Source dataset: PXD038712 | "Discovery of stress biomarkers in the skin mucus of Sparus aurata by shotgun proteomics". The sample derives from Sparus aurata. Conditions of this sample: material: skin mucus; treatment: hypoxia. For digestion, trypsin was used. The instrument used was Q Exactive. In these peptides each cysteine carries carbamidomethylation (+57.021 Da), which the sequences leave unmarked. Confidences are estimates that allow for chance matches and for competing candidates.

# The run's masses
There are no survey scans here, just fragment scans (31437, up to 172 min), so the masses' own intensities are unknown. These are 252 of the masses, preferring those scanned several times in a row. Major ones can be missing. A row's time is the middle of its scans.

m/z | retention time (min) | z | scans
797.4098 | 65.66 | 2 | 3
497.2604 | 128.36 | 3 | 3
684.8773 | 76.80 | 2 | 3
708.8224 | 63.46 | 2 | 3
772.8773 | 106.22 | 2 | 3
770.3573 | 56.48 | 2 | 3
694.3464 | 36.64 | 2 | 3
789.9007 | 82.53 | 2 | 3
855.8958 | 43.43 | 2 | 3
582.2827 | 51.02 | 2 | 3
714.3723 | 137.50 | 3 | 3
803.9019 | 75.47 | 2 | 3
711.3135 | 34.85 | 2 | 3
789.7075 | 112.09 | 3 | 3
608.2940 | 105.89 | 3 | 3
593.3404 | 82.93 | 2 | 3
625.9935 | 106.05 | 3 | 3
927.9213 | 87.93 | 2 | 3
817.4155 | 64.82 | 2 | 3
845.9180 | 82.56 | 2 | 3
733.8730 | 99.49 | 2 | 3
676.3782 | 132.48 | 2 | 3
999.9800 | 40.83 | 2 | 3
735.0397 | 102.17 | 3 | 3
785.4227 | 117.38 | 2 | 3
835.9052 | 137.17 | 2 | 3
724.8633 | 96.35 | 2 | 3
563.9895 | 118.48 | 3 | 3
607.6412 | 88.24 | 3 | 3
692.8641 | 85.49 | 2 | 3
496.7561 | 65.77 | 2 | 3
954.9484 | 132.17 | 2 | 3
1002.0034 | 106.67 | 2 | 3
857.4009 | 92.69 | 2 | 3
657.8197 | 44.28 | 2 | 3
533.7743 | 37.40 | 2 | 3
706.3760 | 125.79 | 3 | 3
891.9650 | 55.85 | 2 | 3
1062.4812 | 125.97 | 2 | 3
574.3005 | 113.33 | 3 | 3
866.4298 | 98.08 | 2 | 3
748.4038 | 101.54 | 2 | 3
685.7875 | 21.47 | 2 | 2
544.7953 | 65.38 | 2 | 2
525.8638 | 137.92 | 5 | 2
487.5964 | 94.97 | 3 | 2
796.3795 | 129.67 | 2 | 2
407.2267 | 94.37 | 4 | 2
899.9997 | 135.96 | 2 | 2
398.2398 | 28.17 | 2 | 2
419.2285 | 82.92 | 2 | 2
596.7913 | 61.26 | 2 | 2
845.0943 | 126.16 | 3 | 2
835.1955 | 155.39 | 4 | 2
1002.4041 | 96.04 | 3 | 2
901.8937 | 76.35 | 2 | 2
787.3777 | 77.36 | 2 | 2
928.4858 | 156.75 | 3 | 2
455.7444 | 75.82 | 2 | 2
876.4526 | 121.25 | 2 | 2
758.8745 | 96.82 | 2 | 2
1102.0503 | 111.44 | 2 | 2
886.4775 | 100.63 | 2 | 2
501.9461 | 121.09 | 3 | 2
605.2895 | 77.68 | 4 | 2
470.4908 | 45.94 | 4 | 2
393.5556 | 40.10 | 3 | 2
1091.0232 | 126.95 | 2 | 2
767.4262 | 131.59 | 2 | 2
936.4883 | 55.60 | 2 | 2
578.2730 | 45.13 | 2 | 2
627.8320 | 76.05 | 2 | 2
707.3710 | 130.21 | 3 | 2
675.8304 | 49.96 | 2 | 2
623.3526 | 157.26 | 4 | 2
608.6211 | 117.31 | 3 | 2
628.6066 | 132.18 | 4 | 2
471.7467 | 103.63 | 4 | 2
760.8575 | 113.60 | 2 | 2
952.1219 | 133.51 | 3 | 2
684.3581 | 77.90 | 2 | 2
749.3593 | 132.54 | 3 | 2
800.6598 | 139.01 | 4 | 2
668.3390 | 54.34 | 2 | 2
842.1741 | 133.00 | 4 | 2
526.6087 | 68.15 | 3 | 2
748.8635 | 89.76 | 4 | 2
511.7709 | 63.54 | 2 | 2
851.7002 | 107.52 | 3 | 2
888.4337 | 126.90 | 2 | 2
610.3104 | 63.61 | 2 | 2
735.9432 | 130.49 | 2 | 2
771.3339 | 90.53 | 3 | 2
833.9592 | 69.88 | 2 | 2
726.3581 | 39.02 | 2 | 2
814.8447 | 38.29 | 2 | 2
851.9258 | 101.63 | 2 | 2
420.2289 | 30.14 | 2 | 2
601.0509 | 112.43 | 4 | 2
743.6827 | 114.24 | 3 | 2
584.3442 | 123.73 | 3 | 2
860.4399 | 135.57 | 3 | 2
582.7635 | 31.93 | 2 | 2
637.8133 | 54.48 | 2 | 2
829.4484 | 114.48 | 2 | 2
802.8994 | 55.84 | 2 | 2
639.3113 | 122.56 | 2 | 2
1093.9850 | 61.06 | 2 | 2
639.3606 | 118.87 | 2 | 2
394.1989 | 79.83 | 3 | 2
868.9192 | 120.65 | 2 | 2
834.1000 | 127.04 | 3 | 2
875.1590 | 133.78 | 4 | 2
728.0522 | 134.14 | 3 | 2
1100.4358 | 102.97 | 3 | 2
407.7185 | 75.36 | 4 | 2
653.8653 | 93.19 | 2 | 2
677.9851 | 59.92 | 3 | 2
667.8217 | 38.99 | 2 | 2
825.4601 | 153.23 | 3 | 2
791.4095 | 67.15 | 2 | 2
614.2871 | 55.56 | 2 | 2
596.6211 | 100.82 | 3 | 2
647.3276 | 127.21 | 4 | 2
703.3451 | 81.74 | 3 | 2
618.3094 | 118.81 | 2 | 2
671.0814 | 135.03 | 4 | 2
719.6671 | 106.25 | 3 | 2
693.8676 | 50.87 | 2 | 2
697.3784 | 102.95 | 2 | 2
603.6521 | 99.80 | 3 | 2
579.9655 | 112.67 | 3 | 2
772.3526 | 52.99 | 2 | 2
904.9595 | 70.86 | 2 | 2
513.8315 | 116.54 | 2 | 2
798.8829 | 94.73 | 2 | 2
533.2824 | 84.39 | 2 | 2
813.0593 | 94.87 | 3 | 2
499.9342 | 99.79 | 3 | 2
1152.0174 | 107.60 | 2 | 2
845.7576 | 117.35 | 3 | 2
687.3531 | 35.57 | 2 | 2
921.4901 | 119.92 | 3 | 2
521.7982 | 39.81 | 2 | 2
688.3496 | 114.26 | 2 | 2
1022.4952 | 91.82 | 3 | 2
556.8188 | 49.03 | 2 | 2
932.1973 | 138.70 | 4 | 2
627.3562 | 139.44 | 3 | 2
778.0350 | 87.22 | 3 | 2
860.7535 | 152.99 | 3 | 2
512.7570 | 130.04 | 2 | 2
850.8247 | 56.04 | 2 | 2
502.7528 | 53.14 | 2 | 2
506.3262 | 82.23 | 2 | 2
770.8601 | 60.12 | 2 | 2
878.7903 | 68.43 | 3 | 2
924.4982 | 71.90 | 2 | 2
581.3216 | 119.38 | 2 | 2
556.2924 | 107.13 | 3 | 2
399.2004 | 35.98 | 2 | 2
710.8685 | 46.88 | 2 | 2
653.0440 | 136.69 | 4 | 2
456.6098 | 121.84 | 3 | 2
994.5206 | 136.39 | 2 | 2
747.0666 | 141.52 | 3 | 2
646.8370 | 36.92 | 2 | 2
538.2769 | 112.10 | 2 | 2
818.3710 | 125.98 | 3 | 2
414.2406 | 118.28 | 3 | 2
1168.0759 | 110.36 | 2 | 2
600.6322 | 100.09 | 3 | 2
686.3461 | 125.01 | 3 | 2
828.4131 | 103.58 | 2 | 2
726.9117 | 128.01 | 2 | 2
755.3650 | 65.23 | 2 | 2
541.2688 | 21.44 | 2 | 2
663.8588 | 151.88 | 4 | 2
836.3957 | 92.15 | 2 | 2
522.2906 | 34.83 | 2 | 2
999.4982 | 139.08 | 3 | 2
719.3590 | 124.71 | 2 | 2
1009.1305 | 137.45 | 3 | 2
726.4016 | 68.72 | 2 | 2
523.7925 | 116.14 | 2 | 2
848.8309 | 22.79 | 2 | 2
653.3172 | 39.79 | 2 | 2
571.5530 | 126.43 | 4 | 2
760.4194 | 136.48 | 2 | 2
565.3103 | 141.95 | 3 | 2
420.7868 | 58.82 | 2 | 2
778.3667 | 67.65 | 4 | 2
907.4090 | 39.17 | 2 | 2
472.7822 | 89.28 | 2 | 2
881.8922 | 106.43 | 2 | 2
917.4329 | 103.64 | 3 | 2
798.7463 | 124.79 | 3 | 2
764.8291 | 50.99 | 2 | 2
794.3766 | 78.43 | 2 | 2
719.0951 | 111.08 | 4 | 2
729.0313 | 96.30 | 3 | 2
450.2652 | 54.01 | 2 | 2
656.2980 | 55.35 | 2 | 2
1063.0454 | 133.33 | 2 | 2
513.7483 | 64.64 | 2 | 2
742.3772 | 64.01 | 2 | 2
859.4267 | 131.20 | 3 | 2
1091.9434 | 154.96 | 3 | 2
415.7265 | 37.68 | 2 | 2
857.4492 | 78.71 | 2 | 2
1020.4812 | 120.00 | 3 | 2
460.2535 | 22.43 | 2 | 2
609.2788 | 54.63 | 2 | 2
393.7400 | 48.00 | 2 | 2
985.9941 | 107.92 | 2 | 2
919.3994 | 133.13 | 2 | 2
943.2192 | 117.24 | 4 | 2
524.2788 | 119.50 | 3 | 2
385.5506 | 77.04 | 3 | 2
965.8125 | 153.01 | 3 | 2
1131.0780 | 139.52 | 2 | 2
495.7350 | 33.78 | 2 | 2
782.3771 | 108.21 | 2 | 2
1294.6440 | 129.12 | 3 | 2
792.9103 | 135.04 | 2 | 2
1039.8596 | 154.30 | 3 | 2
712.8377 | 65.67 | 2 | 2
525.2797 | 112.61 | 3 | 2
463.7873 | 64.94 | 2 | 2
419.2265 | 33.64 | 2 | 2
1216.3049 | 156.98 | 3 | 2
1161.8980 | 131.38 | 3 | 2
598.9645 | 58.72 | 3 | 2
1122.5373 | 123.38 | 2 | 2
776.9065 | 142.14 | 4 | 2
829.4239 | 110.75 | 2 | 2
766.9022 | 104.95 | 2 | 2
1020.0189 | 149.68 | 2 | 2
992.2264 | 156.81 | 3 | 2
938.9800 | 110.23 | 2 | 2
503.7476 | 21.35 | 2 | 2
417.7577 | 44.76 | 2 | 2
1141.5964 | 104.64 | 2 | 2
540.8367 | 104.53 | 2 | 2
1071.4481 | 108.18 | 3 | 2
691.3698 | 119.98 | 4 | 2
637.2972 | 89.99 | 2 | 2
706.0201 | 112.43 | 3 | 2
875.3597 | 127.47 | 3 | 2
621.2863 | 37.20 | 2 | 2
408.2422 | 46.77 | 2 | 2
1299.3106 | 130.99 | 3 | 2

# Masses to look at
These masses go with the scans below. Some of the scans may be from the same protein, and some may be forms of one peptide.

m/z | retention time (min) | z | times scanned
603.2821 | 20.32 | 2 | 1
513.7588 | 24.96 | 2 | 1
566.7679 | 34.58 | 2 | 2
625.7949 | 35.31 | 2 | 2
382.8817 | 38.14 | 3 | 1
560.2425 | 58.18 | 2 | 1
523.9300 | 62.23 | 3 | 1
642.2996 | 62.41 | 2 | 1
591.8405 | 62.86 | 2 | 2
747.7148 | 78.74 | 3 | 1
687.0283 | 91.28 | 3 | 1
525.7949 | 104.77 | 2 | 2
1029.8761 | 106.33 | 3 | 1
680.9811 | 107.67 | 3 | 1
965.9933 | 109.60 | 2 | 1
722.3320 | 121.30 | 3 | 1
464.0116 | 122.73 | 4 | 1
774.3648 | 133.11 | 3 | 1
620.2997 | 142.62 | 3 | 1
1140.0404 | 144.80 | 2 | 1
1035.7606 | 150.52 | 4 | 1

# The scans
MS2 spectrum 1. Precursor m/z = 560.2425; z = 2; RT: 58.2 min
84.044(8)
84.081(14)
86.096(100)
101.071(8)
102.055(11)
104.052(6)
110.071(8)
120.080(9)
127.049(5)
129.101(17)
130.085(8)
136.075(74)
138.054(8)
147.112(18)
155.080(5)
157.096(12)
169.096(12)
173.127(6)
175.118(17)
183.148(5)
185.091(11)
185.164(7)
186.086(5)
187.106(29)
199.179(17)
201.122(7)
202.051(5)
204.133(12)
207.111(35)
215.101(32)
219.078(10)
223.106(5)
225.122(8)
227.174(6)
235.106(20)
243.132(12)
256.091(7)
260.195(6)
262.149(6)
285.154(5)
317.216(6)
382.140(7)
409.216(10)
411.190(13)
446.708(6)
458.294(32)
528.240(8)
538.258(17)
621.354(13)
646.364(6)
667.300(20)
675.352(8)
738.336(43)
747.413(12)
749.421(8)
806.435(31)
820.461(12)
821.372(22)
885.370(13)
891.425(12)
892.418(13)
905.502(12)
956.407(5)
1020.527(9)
Call: YAM[+15.9949]AEEFSR
Estimated probability: 99%
From: Protein disulfide-isomerase (PDIA3, A0A671XUZ4)
Assignments: {"immonium E-H2O": 84.044, "immonium E": 102.055, "immonium M": 104.052, "immonium F": 120.080, "immonium Y": 136.075, "y1": 175.118, "a2": 207.111, "b2": 235.106, "y2": 262.149, "b3": 382.140, "y3": 409.216, "p-CH4SO++": 528.240, "y4": 538.258, "y5": 667.300, "y6": 738.336, "y7-CH4SO": 821.372, "y7": 885.370, "y8": 956.407}

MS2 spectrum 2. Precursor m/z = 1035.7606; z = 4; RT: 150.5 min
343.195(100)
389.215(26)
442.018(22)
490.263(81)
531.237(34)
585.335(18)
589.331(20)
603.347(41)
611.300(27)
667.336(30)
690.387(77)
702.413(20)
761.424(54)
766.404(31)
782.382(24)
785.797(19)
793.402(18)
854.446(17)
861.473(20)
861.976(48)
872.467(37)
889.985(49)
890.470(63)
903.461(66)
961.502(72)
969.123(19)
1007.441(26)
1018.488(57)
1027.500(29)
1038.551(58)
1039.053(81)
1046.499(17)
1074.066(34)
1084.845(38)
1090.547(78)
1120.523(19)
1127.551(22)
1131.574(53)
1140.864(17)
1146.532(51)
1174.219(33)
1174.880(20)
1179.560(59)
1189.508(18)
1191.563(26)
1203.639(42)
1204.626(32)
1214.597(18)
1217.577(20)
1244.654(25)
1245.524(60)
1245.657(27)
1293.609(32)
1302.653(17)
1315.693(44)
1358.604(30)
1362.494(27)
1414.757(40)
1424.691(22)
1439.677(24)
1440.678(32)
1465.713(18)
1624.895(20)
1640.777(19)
Call: TLQFIVGEDGTCGANYEHAPAEGPPIVALIDHVVEYTR picked at isotope +1
Estimated probability: 85%
Lower-ranked matches: TLQFIVGEDGTCGAN[+0.9840]YEHAPAEGPPIVALIDHVVEYTR (confidence 5%)
The extra dalton could be deamidation or an isotope peak.
From: Carnitine O-acetyltransferase (CRAT, A0A671VCC0)
Assignments (best match): {"b3": 343.195, "int. LQF": 389.215, "b4": 490.263, "b5-H2O": 585.335, "b5": 603.347, "y5": 667.336, "b6": 702.413, "y6": 766.404, "y15++": 861.473, "y15++ iso1": 861.976, "y16++": 889.985, "y7": 903.461, "y8": 1018.488, "y19++": 1038.551, "y19++ iso1": 1039.053, "y20++": 1074.066, "y9": 1131.574, "y32+++": 1146.532, "y33+++": 1179.560, "y10": 1244.654, "y10 iso1": 1245.657, "y11": 1315.693, "y12": 1414.757, "y14": 1624.895}

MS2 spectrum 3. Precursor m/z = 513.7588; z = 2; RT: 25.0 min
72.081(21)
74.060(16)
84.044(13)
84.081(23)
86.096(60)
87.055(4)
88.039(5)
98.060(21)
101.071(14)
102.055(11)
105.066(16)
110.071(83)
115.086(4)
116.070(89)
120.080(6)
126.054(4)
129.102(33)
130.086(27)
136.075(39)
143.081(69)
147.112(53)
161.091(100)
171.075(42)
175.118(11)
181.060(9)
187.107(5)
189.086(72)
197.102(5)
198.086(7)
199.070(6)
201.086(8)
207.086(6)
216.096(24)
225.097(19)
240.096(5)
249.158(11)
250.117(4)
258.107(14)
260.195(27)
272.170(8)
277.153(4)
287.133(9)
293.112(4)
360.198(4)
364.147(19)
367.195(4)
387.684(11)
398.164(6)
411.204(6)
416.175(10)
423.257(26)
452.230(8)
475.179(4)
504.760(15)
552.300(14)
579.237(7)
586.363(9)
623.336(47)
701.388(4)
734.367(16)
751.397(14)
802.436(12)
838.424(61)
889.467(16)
Call: STSQAEYLK
Estimated probability: 99%
From: Protein disulfide-isomerase (PDIA3, A0A671XUZ4)
Assignments: {"immonium T": 74.060, "immonium E-H2O": 84.044, "immonium K-NH3": 84.081, "immonium L/I": 86.096, "immonium Q": 101.071, "immonium E": 102.055, "y1-H2O": 129.102, "y1-NH3": 130.086, "immonium Y": 136.075, "y1": 147.112, "a2": 161.091, "b2-H2O": 171.075, "b2": 189.086, "int. SQ-H2O": 198.086, "int. AE": 201.086, "int. SQ": 216.096, "int. YL-CO": 249.158, "b3-H2O": 258.107, "y2": 260.195, "int. YL": 277.153, "int. SQA": 287.133, "int. EY": 293.112, "int. AEY": 364.147, "y6-H2O++": 367.195, "y7-NH3++": 411.204, "int. SQAE": 416.175, "y3": 423.257, "y4": 552.300, "y5": 623.336, "y6-NH3": 734.367, "y6": 751.397, "y7": 838.424}

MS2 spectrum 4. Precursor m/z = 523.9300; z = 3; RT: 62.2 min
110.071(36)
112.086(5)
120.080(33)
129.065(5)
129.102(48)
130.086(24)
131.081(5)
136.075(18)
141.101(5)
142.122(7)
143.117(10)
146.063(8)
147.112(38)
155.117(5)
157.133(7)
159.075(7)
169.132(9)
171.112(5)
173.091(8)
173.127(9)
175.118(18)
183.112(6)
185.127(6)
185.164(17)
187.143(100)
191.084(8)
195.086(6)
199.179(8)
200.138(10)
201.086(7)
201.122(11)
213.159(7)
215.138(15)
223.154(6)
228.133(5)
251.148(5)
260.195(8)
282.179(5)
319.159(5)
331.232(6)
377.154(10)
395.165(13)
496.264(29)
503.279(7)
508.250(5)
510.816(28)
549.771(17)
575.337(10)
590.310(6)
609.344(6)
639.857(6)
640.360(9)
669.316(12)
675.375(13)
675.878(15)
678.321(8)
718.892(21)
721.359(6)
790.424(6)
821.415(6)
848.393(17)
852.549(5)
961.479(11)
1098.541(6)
Call: TIEQHIESEGDALK
Estimated probability: 99%
From: AIG1-type G domain-containing protein (A0A671U0M7)
Assignments: {"immonium H": 110.071, "y1-H2O": 129.102, "y1-NH3": 130.086, "y1": 147.112, "a2": 187.143, "b2": 215.138, "y2": 260.195, "y3": 331.232, "int. EQH-H2O": 377.154, "int. EQH": 395.165, "y5": 503.279, "int. IEQH": 508.250, "y10++": 549.771, "y12-H2O++": 669.316, "y12++": 678.321, "y8": 848.393, "y9": 961.479, "y10": 1098.541}

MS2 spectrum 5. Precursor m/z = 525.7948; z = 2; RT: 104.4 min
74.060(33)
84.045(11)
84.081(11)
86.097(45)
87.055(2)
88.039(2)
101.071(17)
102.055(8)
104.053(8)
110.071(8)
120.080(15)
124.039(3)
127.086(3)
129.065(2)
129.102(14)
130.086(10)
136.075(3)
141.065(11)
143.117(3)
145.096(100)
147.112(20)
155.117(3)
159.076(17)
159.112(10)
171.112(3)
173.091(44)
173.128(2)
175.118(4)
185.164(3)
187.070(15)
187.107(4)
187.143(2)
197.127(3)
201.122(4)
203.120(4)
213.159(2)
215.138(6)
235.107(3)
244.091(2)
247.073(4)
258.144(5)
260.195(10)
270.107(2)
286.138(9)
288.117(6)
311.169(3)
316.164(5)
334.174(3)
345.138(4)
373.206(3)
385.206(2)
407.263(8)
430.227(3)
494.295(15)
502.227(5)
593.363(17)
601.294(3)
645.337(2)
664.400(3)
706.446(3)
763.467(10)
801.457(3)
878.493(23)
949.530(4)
Call: TADGIVSFLK
Estimated probability: 99%
From: Protein disulfide-isomerase (PDIA3, A0A671XUZ4)
Assignments: {"a1": 74.060, "immonium K-NH3": 84.081, "immonium L/I": 86.097, "immonium D": 88.039, "immonium F": 120.080, "y1-H2O": 129.102, "y1-NH3": 130.086, "int. GI-CO": 143.117, "a2": 145.096, "y1": 147.112, "int. AD-CO": 159.076, "int. VS-CO": 159.112, "int. GI": 171.112, "b2": 173.091, "int. IV-CO": 185.164, "int. AD": 187.070, "int. VS": 187.107, "int. IV": 213.159, "int. SF": 235.107, "int. ADG": 244.091, "y2": 260.195, "b3-H2O": 270.107, "int. DGI": 286.138, "b3": 288.117, "int. VSF-H2O": 316.164, "int. VSF": 334.174, "b4": 345.138, "int. DGIV": 385.206, "y3": 407.263, "y4": 494.295, "y5": 593.363, "y6": 706.446, "y7": 763.467, "y8": 878.493, "y9": 949.530}

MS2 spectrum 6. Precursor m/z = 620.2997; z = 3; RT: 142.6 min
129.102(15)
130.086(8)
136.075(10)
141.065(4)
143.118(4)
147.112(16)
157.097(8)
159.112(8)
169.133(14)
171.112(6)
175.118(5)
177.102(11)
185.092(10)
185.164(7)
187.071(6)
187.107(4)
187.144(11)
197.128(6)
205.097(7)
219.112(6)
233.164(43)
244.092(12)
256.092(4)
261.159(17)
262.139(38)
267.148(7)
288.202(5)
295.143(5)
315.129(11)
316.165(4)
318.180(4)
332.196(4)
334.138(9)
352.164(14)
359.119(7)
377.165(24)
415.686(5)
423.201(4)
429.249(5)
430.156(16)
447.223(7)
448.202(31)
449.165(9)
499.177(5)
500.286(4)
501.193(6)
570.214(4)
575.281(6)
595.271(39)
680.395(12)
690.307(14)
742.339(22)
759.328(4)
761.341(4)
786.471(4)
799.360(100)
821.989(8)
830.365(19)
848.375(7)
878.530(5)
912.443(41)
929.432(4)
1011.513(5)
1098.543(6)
Call: FIADQDASVIGFFADDK
Estimated probability: 99%
From: Protein disulfide-isomerase (PDIA3, A0A671XUZ4)
Assignments: {"y1-H2O": 129.102, "y1-NH3": 130.086, "int. IG-CO": 143.118, "y1": 147.112, "int. SV-CO": 159.112, "int. IG": 171.112, "int. GF-CO": 177.102, "int. AD": 187.071, "int. SV": 187.107, "int. GF": 205.097, "int. FA": 219.112, "a2": 233.164, "int. DQ": 244.092, "b2": 261.159, "y2": 262.139, "int. FF-CO": 267.148, "int. FF": 295.143, "int. ADQ": 315.129, "int. IGF": 318.180, "b3": 332.196, "int. FAD": 334.138, "int. GFF": 352.164, "int. DQD": 359.119, "y3": 377.165, "int. GFFA": 423.201, "int. ADQD": 430.156, "b4": 447.223, "y4": 448.202, "int. FADD": 449.165, "b5": 575.281, "y5": 595.271, "b6": 690.307, "y6": 742.339, "b7": 761.341, "y7": 799.360, "b8-H2O": 830.365, "b8": 848.375, "y8": 912.443, "b9-H2O": 929.432, "y9": 1011.513, "y10": 1098.543}

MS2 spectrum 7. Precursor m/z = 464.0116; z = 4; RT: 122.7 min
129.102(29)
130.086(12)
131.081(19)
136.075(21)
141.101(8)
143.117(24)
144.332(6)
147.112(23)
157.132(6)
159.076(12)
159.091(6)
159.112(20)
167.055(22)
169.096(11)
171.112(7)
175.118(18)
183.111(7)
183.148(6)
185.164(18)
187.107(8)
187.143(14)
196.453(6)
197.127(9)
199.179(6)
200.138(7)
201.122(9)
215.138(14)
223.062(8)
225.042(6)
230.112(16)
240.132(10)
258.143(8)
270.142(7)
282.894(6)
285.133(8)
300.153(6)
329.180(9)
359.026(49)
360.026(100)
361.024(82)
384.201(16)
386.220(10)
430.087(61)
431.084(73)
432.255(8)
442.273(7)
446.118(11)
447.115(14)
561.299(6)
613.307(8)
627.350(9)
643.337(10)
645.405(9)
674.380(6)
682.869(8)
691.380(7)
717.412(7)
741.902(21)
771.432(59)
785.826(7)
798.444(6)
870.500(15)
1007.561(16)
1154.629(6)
Call: ASVITQVFHVPLEERK
Estimated probability: 99%
From: Vigilin (HDLBP, A0A671VJ82)
Assignments: {"y1-H2O": 129.102, "y1-NH3": 130.086, "a2": 131.081, "y1": 147.112, "b2": 159.076, "b3-H2O": 240.132, "b3": 258.143, "y5-NH3++": 329.180, "int. VFH": 384.201, "y6++": 386.220, "y3": 432.255, "y4": 561.299, "y10++": 627.350, "y5": 674.380, "y11-NH3++": 682.869, "y11++": 691.380, "y12++": 741.902, "y6": 771.432, "y13++": 798.444, "y7": 870.500, "y8": 1007.561, "y9": 1154.629}

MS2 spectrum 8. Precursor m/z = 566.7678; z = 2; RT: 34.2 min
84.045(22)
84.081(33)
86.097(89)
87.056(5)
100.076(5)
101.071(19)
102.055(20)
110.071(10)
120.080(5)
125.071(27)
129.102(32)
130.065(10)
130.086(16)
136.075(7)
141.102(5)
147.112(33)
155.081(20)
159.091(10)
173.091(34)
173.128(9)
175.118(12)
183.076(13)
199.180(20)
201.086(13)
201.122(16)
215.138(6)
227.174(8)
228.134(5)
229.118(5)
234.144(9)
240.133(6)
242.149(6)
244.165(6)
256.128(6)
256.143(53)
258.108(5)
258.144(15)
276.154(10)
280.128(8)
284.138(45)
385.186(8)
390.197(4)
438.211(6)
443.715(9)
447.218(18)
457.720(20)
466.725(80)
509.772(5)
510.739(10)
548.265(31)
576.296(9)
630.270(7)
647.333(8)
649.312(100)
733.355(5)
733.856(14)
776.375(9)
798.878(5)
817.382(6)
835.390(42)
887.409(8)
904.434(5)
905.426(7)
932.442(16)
Call: EAPWTTGNEK
Estimated probability: 99%
From: Vigilin (HDLBP, A0A671VJ82)
Assignments: {"immonium E-H2O": 84.045, "immonium K-NH3": 84.081, "immonium N": 87.056, "a1": 102.055, "y1-H2O": 129.102, "y1-NH3": 130.086, "y1": 147.112, "immonium W": 159.091, "a2": 173.091, "b2-H2O": 183.076, "b2": 201.086, "int. PW-CO": 256.143, "y2-H2O": 258.144, "y2": 276.154, "b3-H2O": 280.128, "int. PW": 284.138, "int. PWT": 385.186, "y3": 390.197, "y4": 447.218, "y8-H2O++": 457.720, "y8++": 466.725, "y5": 548.265, "y6": 649.312, "y7-H2O": 817.382, "y7": 835.390, "y8": 932.442}

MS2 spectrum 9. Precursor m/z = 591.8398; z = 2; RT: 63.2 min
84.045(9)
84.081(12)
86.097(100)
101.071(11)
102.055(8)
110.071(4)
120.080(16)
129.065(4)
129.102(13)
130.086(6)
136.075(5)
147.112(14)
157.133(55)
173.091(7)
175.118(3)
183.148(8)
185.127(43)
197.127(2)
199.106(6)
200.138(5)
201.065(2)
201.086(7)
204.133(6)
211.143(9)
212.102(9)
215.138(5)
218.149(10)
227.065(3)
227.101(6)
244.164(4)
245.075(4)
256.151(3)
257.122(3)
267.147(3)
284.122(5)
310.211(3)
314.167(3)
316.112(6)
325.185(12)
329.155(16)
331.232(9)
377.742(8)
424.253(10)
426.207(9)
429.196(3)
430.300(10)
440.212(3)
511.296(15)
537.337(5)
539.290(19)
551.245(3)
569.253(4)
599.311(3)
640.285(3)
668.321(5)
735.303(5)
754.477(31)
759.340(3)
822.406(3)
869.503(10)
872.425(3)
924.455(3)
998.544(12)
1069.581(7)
Call: LAEDPNIVIAK
Estimated probability: 99%
From: Protein disulfide-isomerase (PDIA3, A0A671XUZ4)
Assignments: {"immonium E-H2O": 84.045, "immonium K-NH3": 84.081, "immonium L/I": 86.097, "immonium E": 102.055, "y1-H2O": 129.102, "y1-NH3": 130.086, "y1": 147.112, "a2": 157.133, "int. AE-CO": 173.091, "b2": 185.127, "y2-H2O": 200.138, "int. AE": 201.086, "int. PN": 212.102, "y2": 218.149, "int. ED-H2O": 227.065, "int. ED": 245.075, "b3": 314.167, "int. AED": 316.112, "int. PNI": 325.185, "y3": 331.232, "y7++": 377.742, "int. PNIV": 424.253, "b4": 429.196, "y4": 430.300, "int. DPNI": 440.212, "int. PNIVI": 537.337, "b6": 640.285, "y7": 754.477, "y8": 869.503, "y9": 998.544, "y10": 1069.581}

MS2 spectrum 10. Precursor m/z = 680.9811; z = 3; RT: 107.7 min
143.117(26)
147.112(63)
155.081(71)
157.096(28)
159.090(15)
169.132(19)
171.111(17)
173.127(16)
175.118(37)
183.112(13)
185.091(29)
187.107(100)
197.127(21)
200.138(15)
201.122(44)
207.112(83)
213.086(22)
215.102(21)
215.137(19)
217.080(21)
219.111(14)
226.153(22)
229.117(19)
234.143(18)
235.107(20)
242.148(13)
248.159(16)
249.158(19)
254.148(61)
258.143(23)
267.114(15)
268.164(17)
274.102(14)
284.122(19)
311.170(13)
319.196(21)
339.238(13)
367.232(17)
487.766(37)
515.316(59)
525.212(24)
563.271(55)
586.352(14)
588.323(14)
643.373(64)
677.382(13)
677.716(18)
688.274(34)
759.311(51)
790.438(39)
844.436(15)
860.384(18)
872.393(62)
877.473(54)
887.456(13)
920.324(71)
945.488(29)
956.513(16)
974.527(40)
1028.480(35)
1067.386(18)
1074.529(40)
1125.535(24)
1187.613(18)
Call: APDMSSSEDFPSFGAPVATK
Estimated probability: 99%
From: Vigilin (HDLBP, A0A671VJ82)
Assignments: {"y1": 147.112, "y4-NH3++": 201.122, "y2": 248.159, "y5-H2O++": 249.158, "int. APV": 268.164, "b3": 284.122, "y3": 319.196, "y10++": 487.766, "y5": 515.316, "y6": 586.352, "y7": 643.373, "y8": 790.438, "y9": 877.473, "b9": 920.324, "y10-H2O": 956.513, "y10": 974.527, "b10": 1067.386}

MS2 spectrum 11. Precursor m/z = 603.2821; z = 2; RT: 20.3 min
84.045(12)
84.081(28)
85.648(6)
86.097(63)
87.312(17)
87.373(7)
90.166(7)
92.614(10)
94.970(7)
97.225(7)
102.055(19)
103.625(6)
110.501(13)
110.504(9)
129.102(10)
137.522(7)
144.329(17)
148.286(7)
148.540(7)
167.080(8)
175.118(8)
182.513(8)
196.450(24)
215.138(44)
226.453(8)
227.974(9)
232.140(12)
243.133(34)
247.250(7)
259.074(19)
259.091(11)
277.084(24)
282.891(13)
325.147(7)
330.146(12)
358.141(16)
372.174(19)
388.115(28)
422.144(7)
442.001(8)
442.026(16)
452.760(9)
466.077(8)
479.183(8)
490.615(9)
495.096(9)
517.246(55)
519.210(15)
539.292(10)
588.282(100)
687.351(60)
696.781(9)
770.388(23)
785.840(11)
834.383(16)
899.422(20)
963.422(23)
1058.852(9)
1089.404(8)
Call: IEEM[+15.9949]VAGNNGR
Estimated probability: 99%
From: AIG1-type G domain-containing protein (A0A671U0M7)
Assignments: {"immonium E-H2O": 84.045, "immonium L/I": 86.097, "immonium E": 102.055, "y1": 175.118, "a2": 215.138, "y2": 232.140, "b2": 243.133, "int. EM[+15.9949]-H2O": 259.074, "int. EE": 259.091, "int. EM[+15.9949]": 277.084, "b3": 372.174, "y5": 517.246, "b4": 519.210, "y6": 588.282, "y7": 687.351, "y8-CH4SO": 770.388, "y8": 834.383, "y9": 963.422}

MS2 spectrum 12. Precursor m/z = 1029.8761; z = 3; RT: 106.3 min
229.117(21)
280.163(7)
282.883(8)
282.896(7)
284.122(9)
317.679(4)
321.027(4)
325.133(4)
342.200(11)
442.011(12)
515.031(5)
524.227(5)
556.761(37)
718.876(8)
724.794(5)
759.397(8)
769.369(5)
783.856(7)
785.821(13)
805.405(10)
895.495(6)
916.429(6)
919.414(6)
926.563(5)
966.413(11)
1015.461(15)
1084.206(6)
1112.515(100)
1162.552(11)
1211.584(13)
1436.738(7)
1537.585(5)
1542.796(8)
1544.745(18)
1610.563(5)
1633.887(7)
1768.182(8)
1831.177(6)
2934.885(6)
Call: no reliable match

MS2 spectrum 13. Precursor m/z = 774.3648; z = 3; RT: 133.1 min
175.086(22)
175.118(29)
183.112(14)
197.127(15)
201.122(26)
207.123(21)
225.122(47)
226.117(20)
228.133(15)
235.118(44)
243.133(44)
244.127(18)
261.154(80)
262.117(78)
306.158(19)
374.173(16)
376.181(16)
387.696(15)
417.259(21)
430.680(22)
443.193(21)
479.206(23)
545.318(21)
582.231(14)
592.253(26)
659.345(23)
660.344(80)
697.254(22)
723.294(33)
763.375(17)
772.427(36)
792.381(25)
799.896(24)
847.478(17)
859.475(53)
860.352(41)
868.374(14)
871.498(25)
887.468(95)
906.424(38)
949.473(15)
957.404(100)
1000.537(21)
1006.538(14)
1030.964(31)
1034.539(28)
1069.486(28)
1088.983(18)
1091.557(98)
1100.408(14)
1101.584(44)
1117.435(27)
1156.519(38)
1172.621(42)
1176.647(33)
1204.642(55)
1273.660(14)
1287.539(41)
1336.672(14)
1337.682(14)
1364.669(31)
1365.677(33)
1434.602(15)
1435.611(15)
Call: RFIQDNIFGICPHMTDDNK
Estimated probability: 99%
From: Protein disulfide-isomerase (PDIA3, A0A671XUZ4)
Assignments: {"int. PH-CO": 207.123, "int. NI": 228.133, "int. PH": 235.118, "y2-NH3": 244.127, "y2": 261.154, "y3": 376.181, "b6++": 387.696, "b3": 417.259, "y7++": 430.680, "y8++": 479.206, "b4": 545.318, "int. PHMTD": 582.231, "y5": 592.253, "b5": 660.344, "int. PHMTDD": 697.254, "y6": 723.294, "b13++": 799.896, "a7": 859.475, "y7": 860.352, "b7": 887.468, "y8": 957.404, "a8": 1006.538, "b17++": 1030.964, "b8": 1034.539, "b9": 1091.557, "y9-NH3": 1100.408, "y9": 1117.435, "a10": 1176.647, "b10": 1204.642, "y11": 1287.539, "a11": 1336.672, "a11 iso1": 1337.682, "b11": 1364.669, "b11 iso1": 1365.677, "y12": 1434.602, "y12 iso1": 1435.611}

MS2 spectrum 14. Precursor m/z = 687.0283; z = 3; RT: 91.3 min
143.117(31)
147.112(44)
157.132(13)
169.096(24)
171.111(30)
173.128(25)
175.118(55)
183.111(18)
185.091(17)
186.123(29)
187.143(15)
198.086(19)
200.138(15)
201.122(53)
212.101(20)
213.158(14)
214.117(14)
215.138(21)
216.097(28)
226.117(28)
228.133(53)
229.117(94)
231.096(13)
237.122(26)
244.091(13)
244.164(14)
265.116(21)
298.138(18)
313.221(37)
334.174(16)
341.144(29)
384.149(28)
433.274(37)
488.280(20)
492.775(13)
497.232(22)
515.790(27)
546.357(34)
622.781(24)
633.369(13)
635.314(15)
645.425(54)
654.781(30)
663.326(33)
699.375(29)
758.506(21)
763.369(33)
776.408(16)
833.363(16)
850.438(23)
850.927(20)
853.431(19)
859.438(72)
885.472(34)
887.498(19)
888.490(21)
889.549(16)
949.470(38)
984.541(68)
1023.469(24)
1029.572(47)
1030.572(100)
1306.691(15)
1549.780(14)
Call: IDLPAENSNSEMIVITGKK
Estimated probability: 99%
From: Vigilin (HDLBP, A0A671VJ82)
Assignments: {"y1": 147.112, "a2": 201.122, "b2": 229.117, "int. PAE": 298.138, "y4": 433.274, "y5": 546.357, "y6": 645.425, "y7": 758.506, "y16-H2O++": 850.438, "y16-NH3++": 850.927, "y16++": 859.438, "y8": 889.549, "b10-H2O": 1023.469, "y12": 1306.691, "y14": 1549.780}

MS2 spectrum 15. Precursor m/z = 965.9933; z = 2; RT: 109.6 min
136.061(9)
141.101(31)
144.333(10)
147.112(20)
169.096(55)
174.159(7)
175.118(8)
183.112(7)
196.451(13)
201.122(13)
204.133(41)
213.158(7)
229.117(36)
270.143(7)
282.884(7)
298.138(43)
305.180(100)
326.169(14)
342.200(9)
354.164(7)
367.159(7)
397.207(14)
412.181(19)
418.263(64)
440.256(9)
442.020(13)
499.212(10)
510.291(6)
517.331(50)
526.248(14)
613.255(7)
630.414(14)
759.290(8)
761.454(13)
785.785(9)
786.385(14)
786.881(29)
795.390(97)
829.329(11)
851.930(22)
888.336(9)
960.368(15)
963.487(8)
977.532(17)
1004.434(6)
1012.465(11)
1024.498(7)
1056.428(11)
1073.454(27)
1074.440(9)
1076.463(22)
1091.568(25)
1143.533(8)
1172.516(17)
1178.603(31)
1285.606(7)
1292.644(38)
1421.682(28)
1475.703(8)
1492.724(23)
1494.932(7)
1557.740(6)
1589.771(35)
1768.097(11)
Against scan 14, this peptide measures about 128.09 Da lighter. Shared peaks include that scan's b2 and y1. Shifted by that mass: that scan's y4 to 305.180 (y3 here), y5 to 418.263 (y4 here), y6 to 517.331 (y5 here), y7 to 630.414 (y6 here), y8 to 761.454 (y7 here).
Call: IDLPAENSNSEMIVITGK
Estimated probability: 99%
From: Vigilin (HDLBP, A0A671VJ82)
Assignments: {"int. PA-CO": 141.101, "y1": 147.112, "int. PA": 169.096, "a2": 201.122, "y2": 204.133, "int. IV": 213.158, "b2": 229.117, "int. PAE": 298.138, "y3": 305.180, "int. DLP": 326.169, "b3": 342.200, "int. DLPA": 397.207, "int. PAEN": 412.181, "y4": 418.263, "int. PAENS": 499.212, "b5": 510.291, "y5": 517.331, "int. PAENSN": 613.255, "y6": 630.414, "y7": 761.454, "y15-H2O++": 786.385, "y15-NH3++": 786.881, "y15++": 795.390, "y16++": 851.930, "y9": 977.532, "y10": 1091.568, "y11": 1178.603, "y12": 1292.644, "y13": 1421.682, "y14-NH3": 1475.703, "y14": 1492.724, "y15": 1589.771}

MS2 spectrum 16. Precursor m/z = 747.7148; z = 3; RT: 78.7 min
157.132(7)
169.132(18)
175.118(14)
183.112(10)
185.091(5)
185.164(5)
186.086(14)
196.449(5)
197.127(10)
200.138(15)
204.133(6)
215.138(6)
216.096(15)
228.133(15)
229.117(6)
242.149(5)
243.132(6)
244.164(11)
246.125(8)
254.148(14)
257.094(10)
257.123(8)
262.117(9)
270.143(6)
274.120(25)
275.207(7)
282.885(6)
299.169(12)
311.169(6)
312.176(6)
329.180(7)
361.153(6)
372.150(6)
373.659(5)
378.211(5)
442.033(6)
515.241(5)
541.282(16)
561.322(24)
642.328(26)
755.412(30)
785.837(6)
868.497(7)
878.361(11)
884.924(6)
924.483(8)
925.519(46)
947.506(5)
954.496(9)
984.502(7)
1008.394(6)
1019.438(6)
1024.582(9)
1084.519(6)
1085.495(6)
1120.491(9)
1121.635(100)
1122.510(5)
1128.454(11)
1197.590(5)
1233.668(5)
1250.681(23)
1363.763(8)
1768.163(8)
Call: ICSSSQTNIEPVGILTTQHR
Estimated probability: 99%
From: Carnitine O-acetyltransferase (CRAT, A0A671VCC0)
Assignments: {"int. PV-CO": 169.132, "y1": 175.118, "int. PV": 197.127, "int. NI-CO": 200.138, "int. LT": 215.138, "int. SQ": 216.096, "int. NI": 228.133, "int. IE": 243.132, "a2": 246.125, "int. PVG": 254.148, "b2": 274.120, "int. TNI-H2O": 311.169, "y2": 312.176, "int. TNI": 329.180, "b3": 361.153, "y6++": 378.211, "y4": 541.282, "y10++": 561.322, "y5": 642.328, "y6": 755.412, "y7": 868.497, "b8": 878.361, "y8": 925.519, "y18++": 984.502, "y9": 1024.582, "b10": 1120.491, "y10": 1121.635, "y11-NH3": 1233.668, "y11": 1250.681, "y12": 1363.763}

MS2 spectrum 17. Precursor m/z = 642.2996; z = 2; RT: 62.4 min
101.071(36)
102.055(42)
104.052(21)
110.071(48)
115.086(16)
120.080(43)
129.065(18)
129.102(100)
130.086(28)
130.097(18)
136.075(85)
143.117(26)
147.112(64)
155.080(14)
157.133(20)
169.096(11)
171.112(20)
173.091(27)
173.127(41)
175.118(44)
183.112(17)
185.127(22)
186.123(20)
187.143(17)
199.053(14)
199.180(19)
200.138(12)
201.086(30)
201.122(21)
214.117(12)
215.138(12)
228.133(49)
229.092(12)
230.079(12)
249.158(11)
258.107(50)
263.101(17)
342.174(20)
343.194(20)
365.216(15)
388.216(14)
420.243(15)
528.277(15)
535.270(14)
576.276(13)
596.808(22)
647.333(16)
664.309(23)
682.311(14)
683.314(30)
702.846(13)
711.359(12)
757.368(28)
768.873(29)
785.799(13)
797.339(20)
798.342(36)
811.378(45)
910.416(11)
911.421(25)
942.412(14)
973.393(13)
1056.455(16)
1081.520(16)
Call: LNNMFEDSSVK
Estimated probability: 99%
From: Protein disulfide-isomerase (PDIA3, A0A671XUZ4)
Assignments: {"immonium E": 102.055, "immonium M": 104.052, "immonium F": 120.080, "y1-H2O": 129.102, "y1-NH3": 130.086, "y1": 147.112, "a2": 200.138, "b2": 228.133, "b3": 342.174, "y4": 420.243, "y5": 535.270, "y6": 664.309, "y7": 811.378, "y8": 942.412, "y9": 1056.455}
Probable second peptide in the scan: AEGLIDGYTGER, charge 2, m/z 640.81; its peaks: y1 175.118, b2 201.086, b3 258.107, y6 682.311, y7 797.339, y8 910.416

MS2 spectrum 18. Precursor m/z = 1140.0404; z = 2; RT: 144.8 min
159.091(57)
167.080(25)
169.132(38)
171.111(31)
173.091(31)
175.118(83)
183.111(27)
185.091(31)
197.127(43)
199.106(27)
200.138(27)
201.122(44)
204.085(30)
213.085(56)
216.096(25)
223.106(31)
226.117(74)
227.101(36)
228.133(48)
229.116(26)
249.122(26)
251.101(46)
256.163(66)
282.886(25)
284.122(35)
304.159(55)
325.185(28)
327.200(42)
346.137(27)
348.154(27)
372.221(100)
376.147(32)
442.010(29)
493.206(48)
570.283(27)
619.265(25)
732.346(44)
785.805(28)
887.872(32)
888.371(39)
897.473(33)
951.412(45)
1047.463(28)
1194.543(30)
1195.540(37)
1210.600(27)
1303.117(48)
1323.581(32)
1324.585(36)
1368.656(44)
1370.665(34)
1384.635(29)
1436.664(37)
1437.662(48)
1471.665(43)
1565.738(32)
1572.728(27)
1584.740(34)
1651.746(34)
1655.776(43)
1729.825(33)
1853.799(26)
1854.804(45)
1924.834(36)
Call: GVVVASDSGALEFWELAEDER
Estimated probability: 99%
From: Methylosome protein WDR77 (wdr77, A0A671TSP8)
Assignments: {"immonium W": 159.091, "y1": 175.118, "int. SGA": 216.096, "b3": 256.163, "y2": 304.159, "y5": 619.265, "y6": 732.346, "y8": 1047.463, "y9": 1194.543, "y9 iso1": 1195.540, "y10": 1323.581, "y10 iso1": 1324.585, "y11": 1436.664, "y11 iso1": 1437.662, "y14": 1651.746, "y16": 1853.799, "y16 iso1": 1854.804, "y17": 1924.834}

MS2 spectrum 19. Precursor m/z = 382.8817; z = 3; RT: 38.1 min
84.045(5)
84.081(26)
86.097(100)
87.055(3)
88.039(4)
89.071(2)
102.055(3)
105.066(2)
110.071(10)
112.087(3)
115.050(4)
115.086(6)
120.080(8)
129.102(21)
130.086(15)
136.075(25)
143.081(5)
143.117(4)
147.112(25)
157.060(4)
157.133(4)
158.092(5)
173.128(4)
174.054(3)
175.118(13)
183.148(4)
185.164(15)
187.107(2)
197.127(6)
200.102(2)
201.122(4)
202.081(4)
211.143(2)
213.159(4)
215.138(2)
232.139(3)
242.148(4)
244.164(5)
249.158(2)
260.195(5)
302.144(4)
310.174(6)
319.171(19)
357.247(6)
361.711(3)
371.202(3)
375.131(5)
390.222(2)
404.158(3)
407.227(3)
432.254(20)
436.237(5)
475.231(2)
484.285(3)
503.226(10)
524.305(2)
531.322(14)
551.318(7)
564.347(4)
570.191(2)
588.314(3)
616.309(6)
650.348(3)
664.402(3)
Call: KCDVIVISGR
Estimated probability: 99%
From: Vigilin (HDLBP, A0A671VJ82)
Assignments: {"immonium K-NH3": 84.081, "immonium L/I": 86.097, "immonium D": 88.039, "immonium R-NH3": 112.087, "y1-NH3": 158.092, "y1": 175.118, "y2": 232.139, "y3-NH3": 302.144, "y3": 319.171, "int. CDV": 375.131, "b3": 404.158, "y4": 432.254, "a4": 475.231, "b4": 503.226, "y5": 531.322, "a5": 588.314, "b5": 616.309}

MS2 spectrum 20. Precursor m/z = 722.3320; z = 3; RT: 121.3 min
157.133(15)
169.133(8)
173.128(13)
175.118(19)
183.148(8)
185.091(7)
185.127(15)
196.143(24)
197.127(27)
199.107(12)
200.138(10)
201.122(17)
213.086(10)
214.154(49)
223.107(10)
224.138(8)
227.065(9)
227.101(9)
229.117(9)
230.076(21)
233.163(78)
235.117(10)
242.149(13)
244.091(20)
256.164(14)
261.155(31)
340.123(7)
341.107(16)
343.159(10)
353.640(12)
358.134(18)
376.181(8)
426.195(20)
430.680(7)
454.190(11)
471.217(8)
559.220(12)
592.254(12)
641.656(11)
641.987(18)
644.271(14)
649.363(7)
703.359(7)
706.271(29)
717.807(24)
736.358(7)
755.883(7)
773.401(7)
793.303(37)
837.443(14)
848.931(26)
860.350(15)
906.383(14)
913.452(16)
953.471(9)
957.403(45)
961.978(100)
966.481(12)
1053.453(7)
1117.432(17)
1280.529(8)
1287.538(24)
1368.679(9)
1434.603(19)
Relative to scan 13, the neutral mass is about 156.10 Da lighter. Shared peaks include scan 13's y3, y5, y7, y7++, y8, y9, y11 and y12. Moved by the same mass: that scan's b3 to 261.155 (b2 here).
Call: FIQDNIFGICPHMTDDNK
Estimated probability: 90%
From: Protein disulfide-isomerase (PDIA3, A0A671XUZ4)
Assignments: {"a2": 233.163, "b2": 261.155, "int. DNI": 343.159, "y6-NH3++": 353.640, "int. QDN": 358.134, "y3": 376.181, "y7++": 430.680, "int. IQDN": 471.217, "y9++": 559.220, "y5": 592.254, "y11++": 644.271, "y6-NH3": 706.271, "y12++": 717.807, "y7": 860.350, "y8": 957.403, "y9": 1117.432, "y11": 1287.538, "y12": 1434.603}

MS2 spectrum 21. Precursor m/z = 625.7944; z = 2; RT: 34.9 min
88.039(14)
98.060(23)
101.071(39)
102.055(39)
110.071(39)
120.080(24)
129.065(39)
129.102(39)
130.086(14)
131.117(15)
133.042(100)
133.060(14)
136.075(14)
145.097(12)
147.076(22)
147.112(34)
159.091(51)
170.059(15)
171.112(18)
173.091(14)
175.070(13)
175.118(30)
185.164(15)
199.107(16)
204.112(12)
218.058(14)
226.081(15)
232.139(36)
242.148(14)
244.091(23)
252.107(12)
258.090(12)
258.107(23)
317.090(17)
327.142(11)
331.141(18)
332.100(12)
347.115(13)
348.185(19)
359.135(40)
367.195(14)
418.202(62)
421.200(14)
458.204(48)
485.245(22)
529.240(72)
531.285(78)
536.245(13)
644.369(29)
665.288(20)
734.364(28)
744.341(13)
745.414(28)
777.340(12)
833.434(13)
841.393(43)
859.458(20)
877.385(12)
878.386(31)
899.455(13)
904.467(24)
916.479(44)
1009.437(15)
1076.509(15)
Call: SSCGNTILGEGR
Estimated probability: 99%
From: AIG1-type G domain-containing protein (A0A671U0M7)
Assignments: {"immonium E": 102.055, "immonium C(cam)": 133.042, "a2": 147.076, "b2": 175.070, "y1": 175.118, "int. GEG-H2O": 226.081, "y2": 232.139, "int. GEG": 244.091, "b3-H2O": 317.090, "int. CGN": 332.100, "y4": 418.202, "y5": 531.285, "y6": 644.369, "y7": 745.414, "y8": 859.458, "y9-NH3": 899.455, "y9": 916.479, "y10": 1076.509}

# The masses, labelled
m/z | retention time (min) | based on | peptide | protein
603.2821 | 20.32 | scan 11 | IEEM[+15.9949]VAGNNGR | AIG1-type G domain-containing protein (A0A671U0M7)
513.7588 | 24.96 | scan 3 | STSQAEYLK | PDIA3
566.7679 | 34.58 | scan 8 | EAPWTTGNEK | HDLBP
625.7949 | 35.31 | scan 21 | SSCGNTILGEGR | AIG1-type G domain-containing protein (A0A671U0M7)
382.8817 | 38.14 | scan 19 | KCDVIVISGR | HDLBP
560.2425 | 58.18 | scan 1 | YAM[+15.9949]AEEFSR | PDIA3
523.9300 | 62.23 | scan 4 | TIEQHIESEGDALK | AIG1-type G domain-containing protein (A0A671U0M7)
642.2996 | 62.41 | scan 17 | LNNMFEDSSVK | PDIA3
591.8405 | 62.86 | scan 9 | LAEDPNIVIAK | PDIA3
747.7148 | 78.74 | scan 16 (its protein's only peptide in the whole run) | ICSSSQTNIEPVGILTTQHR | CRAT (rests on one peptide)
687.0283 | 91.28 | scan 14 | IDLPAENSNSEMIVITGKK | HDLBP
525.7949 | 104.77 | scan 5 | TADGIVSFLK | PDIA3
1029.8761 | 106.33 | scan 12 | unassigned | -
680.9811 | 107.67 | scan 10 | APDMSSSEDFPSFGAPVATK | HDLBP
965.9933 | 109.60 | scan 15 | IDLPAENSNSEMIVITGK | HDLBP
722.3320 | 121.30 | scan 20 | FIQDNIFGICPHMTDDNK | PDIA3
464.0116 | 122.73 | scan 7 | ASVITQVFHVPLEERK | HDLBP
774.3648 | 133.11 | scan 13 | RFIQDNIFGICPHMTDDNK | PDIA3
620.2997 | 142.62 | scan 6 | FIADQDASVIGFFADDK | PDIA3
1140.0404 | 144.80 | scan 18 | GVVVASDSGALEFWELAEDER | wdr77
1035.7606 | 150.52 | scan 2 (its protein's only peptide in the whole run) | TLQFIVGEDGTCGANYEHAPAEGPPIVALIDHVVEYTR picked at isotope +1 | CRAT (rests on one peptide)

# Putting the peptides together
- Scans 1, 3, 5, 6, 9, 13, 17 and 20: 8 peptides of Protein disulfide-isomerase (PDIA3, A0A671XUZ4). These scans cover residues 113-122, 141-166, 204-214, 227-245, 329-337 and 416-426 of its 504 residues.
- Scans 2 and 16: 2 peptides of Carnitine O-acetyltransferase (CRAT, A0A671VCC0). These scans cover residues 247-266 and 336-373 of its 636 residues.
- Scans 4, 11 and 21: 3 peptides of AIG1-type G domain-containing protein (A0A671U0M7). These scans cover residues 29-40, 149-162 and 623-633 of its 835 residues.
- Scans 7, 8, 10, 14, 15 and 19: 6 peptides of Vigilin (HDLBP, A0A671VJ82). These scans cover residues 77-92, 619-637, 950-959 and 1236-1265 of its 1274 residues.